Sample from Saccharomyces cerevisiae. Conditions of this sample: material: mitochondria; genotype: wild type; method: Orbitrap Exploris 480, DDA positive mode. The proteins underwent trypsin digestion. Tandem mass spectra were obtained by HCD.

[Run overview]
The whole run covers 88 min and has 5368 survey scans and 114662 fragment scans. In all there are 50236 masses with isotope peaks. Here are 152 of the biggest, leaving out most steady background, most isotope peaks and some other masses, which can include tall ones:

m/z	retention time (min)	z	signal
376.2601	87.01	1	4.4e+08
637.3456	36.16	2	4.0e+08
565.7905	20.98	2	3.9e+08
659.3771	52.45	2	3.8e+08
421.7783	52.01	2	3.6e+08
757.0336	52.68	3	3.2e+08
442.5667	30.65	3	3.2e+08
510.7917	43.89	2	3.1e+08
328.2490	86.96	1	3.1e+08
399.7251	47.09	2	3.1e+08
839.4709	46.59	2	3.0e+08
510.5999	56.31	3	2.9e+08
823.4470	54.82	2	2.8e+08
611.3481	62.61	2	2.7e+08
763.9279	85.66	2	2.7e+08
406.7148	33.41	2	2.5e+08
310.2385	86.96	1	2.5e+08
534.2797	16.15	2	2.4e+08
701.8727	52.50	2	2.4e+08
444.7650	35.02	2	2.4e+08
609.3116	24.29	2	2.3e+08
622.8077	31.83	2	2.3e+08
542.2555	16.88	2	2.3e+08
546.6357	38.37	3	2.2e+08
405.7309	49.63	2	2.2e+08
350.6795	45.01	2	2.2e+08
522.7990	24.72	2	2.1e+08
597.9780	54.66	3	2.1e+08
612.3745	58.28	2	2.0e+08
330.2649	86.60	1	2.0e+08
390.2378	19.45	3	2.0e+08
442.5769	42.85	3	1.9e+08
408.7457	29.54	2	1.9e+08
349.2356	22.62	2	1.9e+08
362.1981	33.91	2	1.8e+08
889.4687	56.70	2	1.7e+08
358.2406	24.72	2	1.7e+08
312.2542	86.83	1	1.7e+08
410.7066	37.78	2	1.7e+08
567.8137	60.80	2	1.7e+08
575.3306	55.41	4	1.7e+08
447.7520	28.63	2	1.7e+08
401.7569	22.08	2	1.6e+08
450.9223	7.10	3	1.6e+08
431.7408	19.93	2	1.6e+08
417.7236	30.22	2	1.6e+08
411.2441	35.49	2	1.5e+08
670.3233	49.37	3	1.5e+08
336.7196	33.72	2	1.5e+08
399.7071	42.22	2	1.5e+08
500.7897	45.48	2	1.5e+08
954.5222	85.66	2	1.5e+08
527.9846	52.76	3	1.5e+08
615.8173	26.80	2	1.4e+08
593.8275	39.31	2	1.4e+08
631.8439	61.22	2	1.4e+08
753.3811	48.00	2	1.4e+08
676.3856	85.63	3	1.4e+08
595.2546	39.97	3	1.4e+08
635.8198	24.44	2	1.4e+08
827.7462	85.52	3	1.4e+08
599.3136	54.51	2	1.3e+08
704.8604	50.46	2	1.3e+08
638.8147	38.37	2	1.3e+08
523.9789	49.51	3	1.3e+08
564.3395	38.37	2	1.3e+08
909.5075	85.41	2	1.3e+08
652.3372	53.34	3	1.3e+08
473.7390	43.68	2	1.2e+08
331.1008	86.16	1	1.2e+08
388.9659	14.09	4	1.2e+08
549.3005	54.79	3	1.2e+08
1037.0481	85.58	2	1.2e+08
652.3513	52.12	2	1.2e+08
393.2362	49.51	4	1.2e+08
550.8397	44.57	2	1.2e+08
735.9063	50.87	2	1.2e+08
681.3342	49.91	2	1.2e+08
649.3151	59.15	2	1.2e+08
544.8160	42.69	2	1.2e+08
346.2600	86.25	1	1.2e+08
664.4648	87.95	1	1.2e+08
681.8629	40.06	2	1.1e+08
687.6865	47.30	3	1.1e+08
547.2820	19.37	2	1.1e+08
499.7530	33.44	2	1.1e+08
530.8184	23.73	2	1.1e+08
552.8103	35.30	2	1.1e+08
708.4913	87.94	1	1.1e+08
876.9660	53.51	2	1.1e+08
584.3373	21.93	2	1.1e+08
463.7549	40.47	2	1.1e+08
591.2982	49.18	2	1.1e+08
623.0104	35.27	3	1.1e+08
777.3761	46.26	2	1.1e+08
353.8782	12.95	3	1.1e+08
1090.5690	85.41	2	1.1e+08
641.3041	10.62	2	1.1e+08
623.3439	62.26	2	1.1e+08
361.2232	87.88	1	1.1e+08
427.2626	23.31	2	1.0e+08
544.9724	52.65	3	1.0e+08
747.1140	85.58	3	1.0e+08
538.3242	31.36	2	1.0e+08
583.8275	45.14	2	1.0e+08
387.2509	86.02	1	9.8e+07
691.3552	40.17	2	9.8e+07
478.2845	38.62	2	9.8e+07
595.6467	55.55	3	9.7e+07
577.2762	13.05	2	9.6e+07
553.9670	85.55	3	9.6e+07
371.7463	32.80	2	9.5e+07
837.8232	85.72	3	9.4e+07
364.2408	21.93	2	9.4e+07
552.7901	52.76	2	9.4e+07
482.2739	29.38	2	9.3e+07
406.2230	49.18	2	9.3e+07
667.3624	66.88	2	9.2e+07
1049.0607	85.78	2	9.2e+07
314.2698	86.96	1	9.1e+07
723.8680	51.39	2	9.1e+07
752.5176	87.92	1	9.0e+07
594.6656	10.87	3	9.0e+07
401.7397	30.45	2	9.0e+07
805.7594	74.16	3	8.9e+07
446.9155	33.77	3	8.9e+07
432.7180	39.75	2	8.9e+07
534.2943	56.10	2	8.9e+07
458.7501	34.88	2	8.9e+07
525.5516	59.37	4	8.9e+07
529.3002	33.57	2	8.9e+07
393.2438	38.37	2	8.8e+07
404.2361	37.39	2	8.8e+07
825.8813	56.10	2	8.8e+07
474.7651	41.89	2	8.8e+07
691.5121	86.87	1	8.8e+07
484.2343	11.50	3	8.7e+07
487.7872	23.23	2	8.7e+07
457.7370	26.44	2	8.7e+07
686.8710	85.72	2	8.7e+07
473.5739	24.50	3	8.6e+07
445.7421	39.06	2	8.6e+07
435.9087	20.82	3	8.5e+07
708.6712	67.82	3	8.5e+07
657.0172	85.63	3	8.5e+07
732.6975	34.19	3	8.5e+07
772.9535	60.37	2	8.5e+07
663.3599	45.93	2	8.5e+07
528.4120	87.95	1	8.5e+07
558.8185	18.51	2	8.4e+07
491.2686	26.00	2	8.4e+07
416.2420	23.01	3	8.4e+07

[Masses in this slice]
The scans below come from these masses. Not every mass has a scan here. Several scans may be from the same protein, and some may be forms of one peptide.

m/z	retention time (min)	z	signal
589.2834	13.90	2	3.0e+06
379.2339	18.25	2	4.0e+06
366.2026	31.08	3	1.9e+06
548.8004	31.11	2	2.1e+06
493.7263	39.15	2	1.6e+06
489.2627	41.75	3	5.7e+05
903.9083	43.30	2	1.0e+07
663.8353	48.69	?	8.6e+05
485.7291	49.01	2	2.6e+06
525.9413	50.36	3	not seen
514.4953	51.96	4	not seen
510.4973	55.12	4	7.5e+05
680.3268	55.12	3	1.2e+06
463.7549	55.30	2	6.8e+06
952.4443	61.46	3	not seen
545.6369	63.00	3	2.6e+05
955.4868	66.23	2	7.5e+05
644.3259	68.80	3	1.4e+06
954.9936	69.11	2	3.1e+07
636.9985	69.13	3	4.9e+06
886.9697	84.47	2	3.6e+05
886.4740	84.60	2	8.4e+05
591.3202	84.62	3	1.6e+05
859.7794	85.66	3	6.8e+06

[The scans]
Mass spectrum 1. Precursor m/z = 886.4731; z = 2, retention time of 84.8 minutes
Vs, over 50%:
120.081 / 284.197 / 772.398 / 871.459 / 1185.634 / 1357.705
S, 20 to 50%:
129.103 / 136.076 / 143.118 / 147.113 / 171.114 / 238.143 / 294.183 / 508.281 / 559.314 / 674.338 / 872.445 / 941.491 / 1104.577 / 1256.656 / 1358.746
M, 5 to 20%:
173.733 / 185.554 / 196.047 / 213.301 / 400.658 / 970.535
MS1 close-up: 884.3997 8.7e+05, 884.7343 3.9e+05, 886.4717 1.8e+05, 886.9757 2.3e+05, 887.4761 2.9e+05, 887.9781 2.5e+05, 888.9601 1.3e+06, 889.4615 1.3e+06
Peptide call: GILMTASQVVTYDVFK
Assignment confidence: 99%
From: Mitochondrial dicarboxylate transporter (DIC1, Q06143)
Identified fragments: 284.197 = b3+, 1357.705 = y12+, 871.459 = y7+, 120.081 = imm(F), 1185.634 = y10+, 772.398 = y6+, 171.114 = b2+, 129.103 = y1-H2O+, 147.113 = y1+, 294.183 = y2+, 143.118 = a2+, 508.281 = y4+, 1256.656 = y11+, 136.076 = imm(Y), 970.535 = y8+

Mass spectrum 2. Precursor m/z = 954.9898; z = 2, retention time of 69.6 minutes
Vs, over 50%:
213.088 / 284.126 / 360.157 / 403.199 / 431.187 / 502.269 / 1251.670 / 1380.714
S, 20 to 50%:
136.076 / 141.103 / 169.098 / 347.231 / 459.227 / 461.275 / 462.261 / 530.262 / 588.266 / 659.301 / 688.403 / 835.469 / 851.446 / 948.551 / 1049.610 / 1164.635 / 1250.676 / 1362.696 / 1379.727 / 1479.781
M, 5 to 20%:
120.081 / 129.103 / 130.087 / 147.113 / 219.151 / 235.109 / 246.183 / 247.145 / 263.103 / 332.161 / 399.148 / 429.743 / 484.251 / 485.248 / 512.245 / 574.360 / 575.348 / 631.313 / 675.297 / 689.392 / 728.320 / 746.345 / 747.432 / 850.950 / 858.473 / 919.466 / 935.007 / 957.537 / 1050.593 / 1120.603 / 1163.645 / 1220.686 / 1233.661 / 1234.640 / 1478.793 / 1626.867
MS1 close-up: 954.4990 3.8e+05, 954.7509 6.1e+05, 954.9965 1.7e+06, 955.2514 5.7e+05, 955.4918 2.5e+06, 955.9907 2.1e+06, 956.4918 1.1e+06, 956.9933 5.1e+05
Peptide call: APDFVESNTIFNLNTVK
Assignment confidence: 99%
From: Cytochrome c oxidase subunit 1 (COX1, P00401)
Identified fragments: 284.126 = b3+, 360.157 = int PDF, 213.088 = int PD, 403.199 = a4+, 431.187 = b4+, 502.269 = a5+, 141.103 = a2+, 1379.727 = y12+, 835.469 = y7+, 530.262 = b5+, 459.227 = int PDFV, 169.098 = b2+, 1250.676 = y11+, 1049.610 = y9+, 688.403 = y6+, 588.266 = int PDFVE, 659.301 = b6+, 1362.696 = y12-NH3+, 461.275 = y4+, 347.231 = y3+, 948.551 = y8+, 147.113 = y1+, 120.081 = imm(F), 263.103 = int DF, 728.320 = b7-H2O+, 574.360 = y5+, 1163.645 = y10+, 1478.793 = y13+, 129.103 = y1-H2O+, 246.183 = y2+, 219.151 = int FV-CO, 919.466 = y16++, 512.245 = b5-H2O+, 235.109 = int DF-CO, 1233.661 = y11-NH3+, 247.145 = int FV, 631.313 = a6+, 130.087 = y1-NH3+, 746.345 = b7+, 675.297 = int PDFVES

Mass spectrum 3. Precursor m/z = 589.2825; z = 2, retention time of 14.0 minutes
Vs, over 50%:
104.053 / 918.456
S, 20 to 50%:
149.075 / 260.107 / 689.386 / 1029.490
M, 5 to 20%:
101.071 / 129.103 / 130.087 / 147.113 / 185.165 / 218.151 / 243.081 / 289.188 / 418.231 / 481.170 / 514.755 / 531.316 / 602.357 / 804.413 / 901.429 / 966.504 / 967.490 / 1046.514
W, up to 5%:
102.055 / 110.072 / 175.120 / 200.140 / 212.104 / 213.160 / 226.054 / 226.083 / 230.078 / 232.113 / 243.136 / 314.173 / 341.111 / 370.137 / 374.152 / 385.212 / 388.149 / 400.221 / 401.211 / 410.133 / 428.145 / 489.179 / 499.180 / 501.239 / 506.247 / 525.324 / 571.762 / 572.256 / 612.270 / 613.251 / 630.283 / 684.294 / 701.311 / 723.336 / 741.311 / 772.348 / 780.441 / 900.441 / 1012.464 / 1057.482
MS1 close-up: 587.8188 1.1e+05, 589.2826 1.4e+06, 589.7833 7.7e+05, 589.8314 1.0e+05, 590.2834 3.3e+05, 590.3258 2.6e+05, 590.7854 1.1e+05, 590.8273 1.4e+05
Peptide call: MQNDSALEAAK
Assignment confidence: 99%
From: Mitochondrial dicarboxylate transporter (DIC1, Q06143)
Identified fragments: 104.053 = imm(M), 918.456 = y9+, 260.107 = b2+, 689.386 = y7+, 1029.490 = y10-NH3+, 289.188 = y3+, 243.081 = b2-NH3+, 804.413 = y8+, 418.231 = y4+, 514.755 = y10-H2O++, 531.316 = y5+, 147.113 = y1+, 602.357 = y6+, 129.103 = y1-H2O+, 218.151 = y2+, 901.429 = y9-NH3+, 1046.514 = y10+, 130.087 = y1-NH3+, 101.071 = imm(Q), 388.149 = int NDSA, 102.055 = imm(E), 314.173 = int ALE, 400.221 = y4-H2O+, 230.078 = int ND, 374.152 = b3+, 232.113 = a2+, 489.179 = b4+, 900.441 = y9-H2O+, 385.212 = int ALEA, 200.140 = y2-H2O+, 243.136 = int LE

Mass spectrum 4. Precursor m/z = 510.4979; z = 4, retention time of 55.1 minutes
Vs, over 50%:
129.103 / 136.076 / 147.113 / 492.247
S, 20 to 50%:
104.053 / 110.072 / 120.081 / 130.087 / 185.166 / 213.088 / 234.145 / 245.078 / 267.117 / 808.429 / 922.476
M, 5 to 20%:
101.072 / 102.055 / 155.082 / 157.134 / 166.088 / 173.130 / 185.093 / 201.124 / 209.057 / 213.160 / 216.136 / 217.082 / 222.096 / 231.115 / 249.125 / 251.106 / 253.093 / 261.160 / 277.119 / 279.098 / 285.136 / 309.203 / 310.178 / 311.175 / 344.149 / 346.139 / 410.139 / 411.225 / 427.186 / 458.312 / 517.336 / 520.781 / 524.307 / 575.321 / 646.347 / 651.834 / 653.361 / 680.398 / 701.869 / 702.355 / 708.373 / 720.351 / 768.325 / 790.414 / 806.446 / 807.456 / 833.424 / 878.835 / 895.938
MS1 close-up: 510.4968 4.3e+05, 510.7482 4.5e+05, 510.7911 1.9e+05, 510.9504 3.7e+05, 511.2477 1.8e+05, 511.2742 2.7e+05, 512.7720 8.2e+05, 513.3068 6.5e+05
Peptide call: MYDEVVFDHLHEITYK
Assignment confidence: 99%
From: Mitochondrial-processing peptidase subunit beta (MAS1, P10507)
Identified fragments: 136.076 = imm(Y), 129.103 = y1-H2O+, 147.113 = y1+, 104.053 = imm(M), 120.081 = imm(F), 267.117 = a2+, 130.087 = y1-NH3+, 110.072 = imm(H), 790.414 = y6+, 651.834 = y10++, 310.178 = y2+, 102.055 = imm(E), 524.307 = y4+, 411.225 = y3+, 410.139 = b3+, 653.361 = y5+, 520.781 = y8++, 344.149 = int DEV

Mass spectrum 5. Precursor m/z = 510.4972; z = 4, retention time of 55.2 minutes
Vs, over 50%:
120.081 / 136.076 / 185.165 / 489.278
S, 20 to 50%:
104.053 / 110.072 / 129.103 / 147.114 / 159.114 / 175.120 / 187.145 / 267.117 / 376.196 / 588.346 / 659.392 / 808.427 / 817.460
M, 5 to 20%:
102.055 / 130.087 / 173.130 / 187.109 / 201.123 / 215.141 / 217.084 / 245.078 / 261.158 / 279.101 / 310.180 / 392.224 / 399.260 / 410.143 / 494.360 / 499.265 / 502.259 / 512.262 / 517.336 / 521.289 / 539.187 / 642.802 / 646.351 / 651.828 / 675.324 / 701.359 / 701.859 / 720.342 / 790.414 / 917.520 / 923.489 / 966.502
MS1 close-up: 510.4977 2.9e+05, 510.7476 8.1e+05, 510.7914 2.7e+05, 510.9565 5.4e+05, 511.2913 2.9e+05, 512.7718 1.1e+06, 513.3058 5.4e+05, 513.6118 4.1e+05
The same precursor as scan 4 and at about the same time. The peaks in common include scan 4's b3+, y1+, y2+, y6+ and y10++.
Peptide call: MYDEVVFDHLHEITYK
Assignment confidence: 90%
From: Mitochondrial-processing peptidase subunit beta (MAS1, P10507)
Identified fragments: 136.076 = imm(Y), 120.081 = imm(F), 104.053 = imm(M), 147.114 = y1+, 129.103 = y1-H2O+, 267.117 = a2+, 110.072 = imm(H), 310.180 = y2+, 790.414 = y6+, 651.828 = y10++, 701.859 = y11++ isotope, 130.087 = y1-NH3+, 701.359 = y11++, 512.262 = y8-NH3++, 539.187 = b4+, 410.143 = b3+, 102.055 = imm(E)

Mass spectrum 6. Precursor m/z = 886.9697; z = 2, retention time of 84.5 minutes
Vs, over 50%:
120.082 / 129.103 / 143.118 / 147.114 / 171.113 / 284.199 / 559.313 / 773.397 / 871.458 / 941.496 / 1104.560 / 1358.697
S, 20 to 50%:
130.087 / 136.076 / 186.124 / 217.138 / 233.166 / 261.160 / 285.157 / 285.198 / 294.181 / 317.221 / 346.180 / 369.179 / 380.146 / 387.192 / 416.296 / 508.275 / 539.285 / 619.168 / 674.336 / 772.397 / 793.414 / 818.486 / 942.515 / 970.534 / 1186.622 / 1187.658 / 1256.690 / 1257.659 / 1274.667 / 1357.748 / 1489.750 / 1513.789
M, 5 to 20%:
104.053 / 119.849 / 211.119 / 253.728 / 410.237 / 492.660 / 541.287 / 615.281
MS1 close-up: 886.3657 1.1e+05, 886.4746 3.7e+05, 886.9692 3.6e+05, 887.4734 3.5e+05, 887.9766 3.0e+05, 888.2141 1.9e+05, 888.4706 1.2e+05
Against scan 1, this peptide measures about 0.99 Da heavier. The peaks in common include scan 1's b2+, b3+, y1+, y2+, y4+, y6+, y7+ and y8+. Shifted by that mass: scan 1's y10+ to 1186.622, y11+ to 1257.659, y12+ to 1358.697.
Peptide call: GILMTASQ[Deamidated]VVTYDVFK
Assignment confidence: 95%
From: Mitochondrial dicarboxylate transporter (DIC1, Q06143)
Identified fragments: 143.118 = a2+, 171.113 = b2+, 284.199 = b3+, 147.114 = y1+, 129.103 = y1-H2O+, 120.082 = imm(F), 1358.697 = y12+, 871.458 = y7+, 1186.622 = y10+, 970.534 = y8+, 1257.659 = y11+, 772.397 = y6+, 294.181 = y2+, 130.087 = y1-NH3+, 793.414 = y14-NH3++, 1489.750 = y13+, 387.192 = int ASQ[Deamidated]V, 508.275 = y4+, 380.146 = int TYD, 346.180 = int LMT, 136.076 = imm(Y), 104.053 = imm(M), 541.287 = y9-H2O++

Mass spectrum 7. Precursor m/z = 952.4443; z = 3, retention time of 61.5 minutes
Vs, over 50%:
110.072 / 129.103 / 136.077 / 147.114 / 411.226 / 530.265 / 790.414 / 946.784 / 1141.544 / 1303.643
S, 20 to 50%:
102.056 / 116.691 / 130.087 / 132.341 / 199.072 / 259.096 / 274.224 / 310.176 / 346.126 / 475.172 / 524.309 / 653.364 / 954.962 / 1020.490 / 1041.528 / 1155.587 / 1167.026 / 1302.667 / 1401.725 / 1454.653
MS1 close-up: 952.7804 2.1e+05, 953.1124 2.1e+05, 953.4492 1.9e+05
Compared with scan 4, the neutral mass is about 816.35 Da heavier. Shared peaks include that scan's y1+, y2+, y3+, y4+, y5+ and y6+.
Peptide call: ESEEVDKMYDEVVFDHLHEITYK
Assignment confidence: 99%
From: Mitochondrial-processing peptidase subunit beta (MAS1, P10507)
Identified fragments: 129.103 = y1-H2O+, 136.077 = imm(Y), 790.414 = y6+, 147.114 = y1+, 946.784 = p-NH3+++, 110.072 = imm(H), 1141.544 = y18++, 411.226 = y3+, 1302.667 = y10+, 475.172 = b4+, 310.176 = y2+, 1155.587 = y9+, 102.056 = a1+, 346.126 = b3+, 199.072 = b2-H2O+, 1401.725 = y11+, 130.087 = y1-NH3+, 259.096 = int EE, 524.309 = y4+, 653.364 = y5+

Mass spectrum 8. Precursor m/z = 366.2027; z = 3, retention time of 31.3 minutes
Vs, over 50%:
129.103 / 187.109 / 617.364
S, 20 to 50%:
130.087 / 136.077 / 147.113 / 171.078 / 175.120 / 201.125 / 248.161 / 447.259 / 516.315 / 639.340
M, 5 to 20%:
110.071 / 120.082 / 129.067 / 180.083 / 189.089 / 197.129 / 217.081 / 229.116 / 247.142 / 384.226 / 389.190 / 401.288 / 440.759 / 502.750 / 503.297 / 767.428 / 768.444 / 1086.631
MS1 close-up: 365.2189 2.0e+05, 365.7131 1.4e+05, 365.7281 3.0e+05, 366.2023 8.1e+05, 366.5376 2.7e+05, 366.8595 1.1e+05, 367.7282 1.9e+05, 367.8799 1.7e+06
Peptide call: TDLKDYITK
Assignment confidence: 99%
From: Mitochondrial-processing peptidase subunit beta (MAS1, P10507)
Identified fragments: 129.103 = y1-H2O+, 248.161 = y2+, 130.087 = y1-NH3+, 147.113 = y1+, 639.340 = y5+, 136.077 = imm(Y), 767.428 = y6+, 440.759 = y7++, 384.226 = y6++, 189.089 = a2+, 217.081 = b2+

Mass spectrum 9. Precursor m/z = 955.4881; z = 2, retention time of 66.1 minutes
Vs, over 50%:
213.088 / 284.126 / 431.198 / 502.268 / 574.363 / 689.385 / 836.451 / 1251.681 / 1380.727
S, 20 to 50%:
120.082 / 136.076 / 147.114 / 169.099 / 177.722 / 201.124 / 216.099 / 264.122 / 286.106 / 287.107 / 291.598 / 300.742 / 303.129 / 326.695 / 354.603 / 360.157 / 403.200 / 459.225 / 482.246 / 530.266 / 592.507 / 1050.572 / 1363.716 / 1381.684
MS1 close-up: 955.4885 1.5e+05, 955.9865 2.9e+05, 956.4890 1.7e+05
Against scan 2, this peptide measures about 1.00 Da heavier. Shared peaks include that scan's b2+, b3+, b4+, b5+, y1+ and y5+. Shifted by that mass: scan 2's y6+ to 689.385, y7+ to 836.451, y11+ to 1251.681, y12+ to 1380.727.
Peptide call: APDFVESNTIFN[Deamidated]LNTVK
Assignment confidence: 98%
From: Cytochrome c oxidase subunit 1 (COX1, P00401)
Identified fragments: 574.363 = y5+, 1380.727 = y12+, 284.126 = b3+, 213.088 = int PD, 689.385 = y6+, 836.451 = y7+, 502.268 = a5+, 431.198 = b4+, 1251.681 = y11+, 120.082 = imm(F), 403.200 = a4+, 360.157 = int PDF, 169.099 = b2+, 530.266 = b5+, 1050.572 = y9+, 201.124 = int TV, 147.114 = y1+, 216.099 = int NT, 459.225 = int PDFV

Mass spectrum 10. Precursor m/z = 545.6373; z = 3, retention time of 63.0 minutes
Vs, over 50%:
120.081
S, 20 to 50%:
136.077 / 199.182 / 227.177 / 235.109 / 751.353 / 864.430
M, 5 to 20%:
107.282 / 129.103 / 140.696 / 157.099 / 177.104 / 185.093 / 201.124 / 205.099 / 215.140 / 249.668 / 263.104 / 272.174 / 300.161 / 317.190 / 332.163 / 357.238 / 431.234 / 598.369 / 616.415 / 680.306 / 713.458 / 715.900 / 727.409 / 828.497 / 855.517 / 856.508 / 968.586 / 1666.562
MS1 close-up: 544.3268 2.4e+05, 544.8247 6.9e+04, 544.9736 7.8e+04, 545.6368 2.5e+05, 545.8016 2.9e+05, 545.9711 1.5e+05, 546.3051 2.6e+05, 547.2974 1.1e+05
Peptide call: FGAYDLLKENVIPR
Assignment confidence: 90%
From: Mitochondrial dicarboxylate transporter (DIC1, Q06143)
Identified fragments: 120.081 = imm(F), 136.077 = imm(Y), 205.099 = b2+, 727.409 = y6+, 855.517 = y7+, 177.104 = a2+, 272.174 = y2+, 598.369 = y5+, 968.586 = y8+, 715.900 = y12++

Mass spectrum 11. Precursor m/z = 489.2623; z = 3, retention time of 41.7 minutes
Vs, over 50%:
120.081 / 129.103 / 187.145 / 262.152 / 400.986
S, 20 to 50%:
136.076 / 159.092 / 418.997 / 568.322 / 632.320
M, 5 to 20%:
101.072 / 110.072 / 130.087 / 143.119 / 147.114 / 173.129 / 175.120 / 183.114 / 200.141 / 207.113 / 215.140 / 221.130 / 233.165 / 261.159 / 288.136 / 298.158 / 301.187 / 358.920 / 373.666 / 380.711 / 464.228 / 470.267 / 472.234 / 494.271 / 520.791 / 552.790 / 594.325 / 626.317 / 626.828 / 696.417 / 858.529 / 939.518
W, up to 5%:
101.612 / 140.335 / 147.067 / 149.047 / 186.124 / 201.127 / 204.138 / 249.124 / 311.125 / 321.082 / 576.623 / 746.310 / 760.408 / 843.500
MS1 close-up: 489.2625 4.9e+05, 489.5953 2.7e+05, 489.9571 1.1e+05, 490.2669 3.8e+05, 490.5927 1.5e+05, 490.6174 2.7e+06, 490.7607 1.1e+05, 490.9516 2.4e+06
Peptide call: TLFTGWKPNM[Oxidation]VR
Assignment confidence: 90%
From: Mitochondrial dicarboxylate transporter (DIC1, Q06143)
Identified fragments: 187.145 = a2+, 120.081 = imm(F), 632.320 = y5+, 568.322 = y5-CH4SO+, 159.092 = imm(W), 215.140 = b2+, 175.120 = y1+, 626.317 = y10++, 594.325 = y10-CH4SO++, 552.790 = y9++, 520.791 = y9-CH4SO++, 696.417 = y6-CH4SO+, 380.711 = y6++, 939.518 = y8-CH4SO+, 760.408 = y6+

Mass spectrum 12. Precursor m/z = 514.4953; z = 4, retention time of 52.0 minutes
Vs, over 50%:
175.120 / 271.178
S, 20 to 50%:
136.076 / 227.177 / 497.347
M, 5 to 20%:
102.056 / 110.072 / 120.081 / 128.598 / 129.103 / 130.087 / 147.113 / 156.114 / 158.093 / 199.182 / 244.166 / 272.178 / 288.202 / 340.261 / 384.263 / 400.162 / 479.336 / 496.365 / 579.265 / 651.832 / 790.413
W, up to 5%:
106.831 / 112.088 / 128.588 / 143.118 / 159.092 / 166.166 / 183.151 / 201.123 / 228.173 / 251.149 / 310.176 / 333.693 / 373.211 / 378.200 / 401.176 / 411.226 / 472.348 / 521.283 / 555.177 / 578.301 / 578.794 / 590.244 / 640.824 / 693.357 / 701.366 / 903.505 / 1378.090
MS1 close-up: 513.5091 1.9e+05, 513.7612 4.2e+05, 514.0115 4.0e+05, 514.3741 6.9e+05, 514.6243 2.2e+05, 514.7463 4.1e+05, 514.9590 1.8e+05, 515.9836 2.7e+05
Compared with scan 4, this peptide measures about 15.99 Da heavier. Shared peaks include that scan's y1+, y2+, y3+, y6+ and y10++.
Peptide call: M[Oxidation]YDEVVFDHLHEITYK
Assignment confidence: 99%
From: Mitochondrial-processing peptidase subunit beta (MAS1, P10507)
Identified fragments: 136.076 = imm(Y), 120.081 = imm(F), 129.103 = y1-H2O+, 110.072 = imm(H), 651.832 = y10++, 147.113 = y1+, 790.413 = y6+, 130.087 = y1-NH3+, 400.162 = int FDH, 102.056 = imm(E), 555.177 = b4+, 310.176 = y2+, 411.226 = y3+, 903.505 = y7+, 578.301 = y9++, 701.366 = y11++

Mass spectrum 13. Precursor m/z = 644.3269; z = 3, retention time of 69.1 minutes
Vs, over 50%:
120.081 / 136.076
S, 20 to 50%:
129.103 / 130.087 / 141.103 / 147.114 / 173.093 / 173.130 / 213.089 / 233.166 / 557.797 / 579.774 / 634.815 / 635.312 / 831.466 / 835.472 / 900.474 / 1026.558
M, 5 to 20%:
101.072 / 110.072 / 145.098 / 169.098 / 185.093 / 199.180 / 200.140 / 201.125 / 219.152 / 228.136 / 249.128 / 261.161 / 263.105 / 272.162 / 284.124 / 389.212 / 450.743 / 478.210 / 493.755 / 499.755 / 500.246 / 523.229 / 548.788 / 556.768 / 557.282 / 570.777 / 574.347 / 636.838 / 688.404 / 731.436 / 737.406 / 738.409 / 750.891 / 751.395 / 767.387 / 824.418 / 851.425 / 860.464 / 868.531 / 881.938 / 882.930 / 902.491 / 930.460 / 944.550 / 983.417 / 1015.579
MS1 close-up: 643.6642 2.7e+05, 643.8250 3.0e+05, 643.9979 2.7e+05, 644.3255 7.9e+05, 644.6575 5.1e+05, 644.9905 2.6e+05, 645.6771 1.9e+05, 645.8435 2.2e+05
Against scan 2, this peptide measures about 21.99 Da heavier. Shared peaks include scan 2's b2+, b3+, y1+, y6+ and y7+. Shifted by that mass, divided by the ion's charge: scan 2's y16++ to 930.460.
Peptide call: APDFVESNTIFNLNTVK with a sodium ion in place of a proton (+21.982 Da) (unlocalised)
Assignment confidence: 90%
From: Cytochrome c oxidase subunit 1 (COX1, P00401)
Identified fragments: 120.081 = imm(F), 147.114 = y1+, 129.103 = y1-H2O+, 835.472 = y7+, 141.103 = a2+, 130.087 = y1-NH3+, 881.938 = y15++, 688.404 = y6+, 930.460 = y16++, 824.418 = y14++, 169.098 = b2+, 751.395 = y13++ isotope, 983.417 = b9+, 750.891 = y13++, 284.124 = b3+

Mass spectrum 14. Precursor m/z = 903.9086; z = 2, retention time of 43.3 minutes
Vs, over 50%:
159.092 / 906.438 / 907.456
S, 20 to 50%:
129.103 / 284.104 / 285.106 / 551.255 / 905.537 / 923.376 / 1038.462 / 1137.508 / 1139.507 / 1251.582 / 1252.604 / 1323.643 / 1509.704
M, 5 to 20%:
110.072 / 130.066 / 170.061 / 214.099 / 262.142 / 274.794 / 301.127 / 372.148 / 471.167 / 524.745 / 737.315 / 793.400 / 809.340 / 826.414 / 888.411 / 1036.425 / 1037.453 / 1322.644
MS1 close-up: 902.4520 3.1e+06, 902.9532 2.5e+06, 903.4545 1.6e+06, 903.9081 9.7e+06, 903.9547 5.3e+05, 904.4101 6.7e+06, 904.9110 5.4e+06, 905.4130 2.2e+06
Peptide call: not identified

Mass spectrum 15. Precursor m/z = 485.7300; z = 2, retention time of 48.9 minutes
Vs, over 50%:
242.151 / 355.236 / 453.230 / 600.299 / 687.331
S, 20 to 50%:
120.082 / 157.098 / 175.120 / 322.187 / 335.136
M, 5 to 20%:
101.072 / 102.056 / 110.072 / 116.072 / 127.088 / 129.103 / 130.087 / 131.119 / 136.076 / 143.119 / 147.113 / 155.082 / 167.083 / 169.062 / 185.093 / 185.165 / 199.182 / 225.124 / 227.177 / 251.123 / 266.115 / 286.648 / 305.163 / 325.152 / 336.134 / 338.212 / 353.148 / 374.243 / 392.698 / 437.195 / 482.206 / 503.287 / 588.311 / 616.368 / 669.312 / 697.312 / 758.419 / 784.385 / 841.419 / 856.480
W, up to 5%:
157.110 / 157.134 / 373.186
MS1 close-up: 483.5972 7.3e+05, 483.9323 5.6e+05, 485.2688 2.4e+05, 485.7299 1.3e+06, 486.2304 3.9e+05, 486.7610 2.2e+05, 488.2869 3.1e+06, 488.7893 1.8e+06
Peptide call: EGPSFMFR
Assignment confidence: 99%
From: Mitochondrial dicarboxylate transporter (DIC1, Q06143)
Identified fragments: 687.331 = y5+, 600.299 = y4+, 453.230 = y3+, 175.120 = y1+, 157.098 = int PS-CO, 120.082 = imm(F), 322.187 = y2+, 784.385 = y6+, 392.698 = y6++, 167.083 = int PS-H2O, 305.163 = y2-NH3+, 127.088 = int GP-CO, 169.062 = b2-H2O+, 102.056 = a1+, 185.093 = int PS, 353.148 = b4-H2O+, 155.082 = int GP, 266.115 = b3-H2O+, 157.110 = y1-H2O+

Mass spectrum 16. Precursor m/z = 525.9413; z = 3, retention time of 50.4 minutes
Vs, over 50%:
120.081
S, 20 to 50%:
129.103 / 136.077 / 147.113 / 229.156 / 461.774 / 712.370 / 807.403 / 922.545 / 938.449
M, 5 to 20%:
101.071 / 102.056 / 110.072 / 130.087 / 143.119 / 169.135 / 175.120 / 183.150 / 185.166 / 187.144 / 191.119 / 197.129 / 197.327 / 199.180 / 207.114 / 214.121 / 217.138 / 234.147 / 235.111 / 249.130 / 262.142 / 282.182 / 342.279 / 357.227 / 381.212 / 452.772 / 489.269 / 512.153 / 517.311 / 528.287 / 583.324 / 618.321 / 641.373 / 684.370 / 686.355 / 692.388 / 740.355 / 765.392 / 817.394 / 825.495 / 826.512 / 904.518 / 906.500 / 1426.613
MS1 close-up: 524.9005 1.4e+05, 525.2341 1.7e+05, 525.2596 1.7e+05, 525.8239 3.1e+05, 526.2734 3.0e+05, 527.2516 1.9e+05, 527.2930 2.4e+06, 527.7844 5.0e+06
Peptide call: RLSPEEVFEQVDK
Assignment confidence: 99%
From: Mitochondrial-processing peptidase subunit beta (MAS1, P10507)
Identified fragments: 120.081 = imm(F), 129.103 = y1-H2O+, 712.370 = b6+, 147.113 = y1+, 765.392 = y6+, 130.087 = y1-NH3+, 583.324 = b5+, 102.056 = imm(E), 684.370 = a6+, 618.321 = y5+, 101.071 = imm(Q), 357.227 = b3+, 489.269 = y4+, 262.142 = y2+

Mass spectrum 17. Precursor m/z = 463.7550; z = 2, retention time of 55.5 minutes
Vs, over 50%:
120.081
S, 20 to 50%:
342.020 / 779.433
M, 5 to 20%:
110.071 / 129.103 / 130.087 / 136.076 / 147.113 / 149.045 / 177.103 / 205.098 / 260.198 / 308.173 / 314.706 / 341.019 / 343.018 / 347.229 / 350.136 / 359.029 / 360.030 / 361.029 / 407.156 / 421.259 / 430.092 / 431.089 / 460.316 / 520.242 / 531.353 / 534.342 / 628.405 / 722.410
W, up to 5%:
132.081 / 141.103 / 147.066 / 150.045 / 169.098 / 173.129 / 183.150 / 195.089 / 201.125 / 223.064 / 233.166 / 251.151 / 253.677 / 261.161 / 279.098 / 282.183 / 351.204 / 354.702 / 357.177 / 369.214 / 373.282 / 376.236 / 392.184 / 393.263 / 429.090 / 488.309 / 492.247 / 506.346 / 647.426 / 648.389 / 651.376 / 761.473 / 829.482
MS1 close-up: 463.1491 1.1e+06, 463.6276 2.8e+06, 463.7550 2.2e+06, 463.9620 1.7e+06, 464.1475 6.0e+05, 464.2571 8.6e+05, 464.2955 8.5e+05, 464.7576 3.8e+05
Peptide call: FGAYDLLK
Assignment confidence: 99%
From: Mitochondrial dicarboxylate transporter (DIC1, Q06143)
Identified fragments: 120.081 = imm(F), 779.433 = y7+, 147.113 = y1+, 129.103 = y1-H2O+, 205.098 = b2+, 130.087 = y1-NH3+, 260.198 = y2+, 177.103 = a2+, 722.410 = y6+, 407.156 = int GAYD, 350.136 = int AYD, 136.076 = imm(Y), 651.376 = y5+, 373.282 = y3+, 488.309 = y4+, 392.184 = int YDL

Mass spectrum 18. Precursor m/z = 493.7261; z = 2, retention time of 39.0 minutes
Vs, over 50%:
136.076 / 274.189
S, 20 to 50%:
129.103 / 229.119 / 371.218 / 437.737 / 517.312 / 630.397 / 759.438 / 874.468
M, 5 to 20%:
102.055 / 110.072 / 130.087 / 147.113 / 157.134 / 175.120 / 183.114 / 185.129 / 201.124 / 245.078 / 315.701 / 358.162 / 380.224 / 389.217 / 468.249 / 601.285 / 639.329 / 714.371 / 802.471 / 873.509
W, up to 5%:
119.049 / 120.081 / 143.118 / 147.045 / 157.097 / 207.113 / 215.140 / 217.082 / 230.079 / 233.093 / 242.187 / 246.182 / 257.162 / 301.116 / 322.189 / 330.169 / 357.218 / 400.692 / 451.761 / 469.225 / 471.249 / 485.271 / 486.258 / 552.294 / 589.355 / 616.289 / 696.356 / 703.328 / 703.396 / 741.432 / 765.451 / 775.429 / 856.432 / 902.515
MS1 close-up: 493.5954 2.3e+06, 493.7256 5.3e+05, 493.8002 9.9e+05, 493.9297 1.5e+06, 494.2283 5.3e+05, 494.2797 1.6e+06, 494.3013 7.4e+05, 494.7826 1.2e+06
Against scan 15, the neutral mass is about 15.99 Da heavier. Shared peaks include that scan's y1+ and y2+. Moved by the same mass, divided by the ion's charge: scan 15's y3+ to 469.225, y4+ to 616.289, y5+ to 703.328, y6++ to 400.692.
Peptide call: EGPSFM[Oxidation]FR
Assignment confidence: 90%
From: Mitochondrial dicarboxylate transporter (DIC1, Q06143)
Identified fragments: 175.120 = y1+, 639.329 = y5-CH4SO+, 102.055 = a1+, 616.289 = y4+, 120.081 = imm(F), 469.225 = y3+, 552.294 = y4-CH4SO+, 322.189 = y2+, 400.692 = y6++, 703.328 = y5+

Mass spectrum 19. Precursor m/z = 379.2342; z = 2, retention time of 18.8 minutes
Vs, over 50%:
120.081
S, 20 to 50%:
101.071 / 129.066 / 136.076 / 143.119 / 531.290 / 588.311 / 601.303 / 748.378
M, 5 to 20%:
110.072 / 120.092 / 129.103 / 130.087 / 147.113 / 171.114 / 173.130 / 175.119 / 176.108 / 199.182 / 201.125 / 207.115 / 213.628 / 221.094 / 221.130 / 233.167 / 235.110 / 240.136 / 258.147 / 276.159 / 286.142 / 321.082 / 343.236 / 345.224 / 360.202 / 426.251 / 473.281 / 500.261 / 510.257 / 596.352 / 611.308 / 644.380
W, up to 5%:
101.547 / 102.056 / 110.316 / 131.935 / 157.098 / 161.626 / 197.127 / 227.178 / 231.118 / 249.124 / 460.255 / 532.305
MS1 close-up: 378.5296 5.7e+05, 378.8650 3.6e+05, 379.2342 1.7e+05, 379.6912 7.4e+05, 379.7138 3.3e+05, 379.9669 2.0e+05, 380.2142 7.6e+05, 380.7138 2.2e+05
Peptide call: ILADAVR
Assignment confidence: 90%
From: Mitochondrial dicarboxylate transporter (DIC1, Q06143)
Identified fragments: 531.290 = y5+, 175.119 = y1+, 199.182 = a2+, 644.380 = y6+, 345.224 = y3+, 227.178 = b2+, 460.255 = y4+

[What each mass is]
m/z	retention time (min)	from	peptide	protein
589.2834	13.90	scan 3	MQNDSALEAAK	DIC1
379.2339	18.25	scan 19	ILADAVR	DIC1
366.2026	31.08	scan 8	TDLKDYITK	MAS1
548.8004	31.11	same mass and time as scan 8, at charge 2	TDLKDYITK	MAS1
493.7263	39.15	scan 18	EGPSFM[Oxidation]FR	DIC1
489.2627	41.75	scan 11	TLFTGWKPNM[Oxidation]VR	DIC1
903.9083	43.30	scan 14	unlabelled	-
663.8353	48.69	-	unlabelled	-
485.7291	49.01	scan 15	EGPSFMFR	DIC1
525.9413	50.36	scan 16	RLSPEEVFEQVDK	MAS1
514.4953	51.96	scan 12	M[Oxidation]YDEVVFDHLHEITYK	MAS1
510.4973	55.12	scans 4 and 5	MYDEVVFDHLHEITYK	MAS1
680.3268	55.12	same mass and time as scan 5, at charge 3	MYDEVVFDHLHEITYK	MAS1
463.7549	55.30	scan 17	FGAYDLLK	DIC1
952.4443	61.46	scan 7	ESEEVDKMYDEVVFDHLHEITYK	MAS1
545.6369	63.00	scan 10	FGAYDLLKENVIPR	DIC1
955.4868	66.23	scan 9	APDFVESNTIFN[Deamidated]LNTVK	COX1
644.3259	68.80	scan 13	APDFVESNTIFNLNTVK plus a sodium ion in place of a proton (+21.982 Da), site not determined	COX1
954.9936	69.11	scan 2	APDFVESNTIFNLNTVK	COX1
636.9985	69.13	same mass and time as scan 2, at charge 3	APDFVESNTIFNLNTVK	COX1
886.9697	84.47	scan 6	GILMTASQ[Deamidated]VVTYDVFK	DIC1
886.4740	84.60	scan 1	GILMTASQVVTYDVFK	DIC1
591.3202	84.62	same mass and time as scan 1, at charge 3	GILMTASQVVTYDVFK	DIC1
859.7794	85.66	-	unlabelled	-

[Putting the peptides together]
- Scans 1, 3, 6, 10, 11, 15, 17, 18 and 19: 7 peptides of Mitochondrial dicarboxylate transporter (DIC1, Q06143). These scans cover residues 86-99, 133-143, 166-193, 248-254 and 256-263 of its 298 residues.
- Scans 4, 5, 7, 8, 12 and 16: 4 peptides of Mitochondrial-processing peptidase subunit beta (MAS1, P10507). These scans cover residues 150-172, 193-201 and 408-420 of its 462 residues.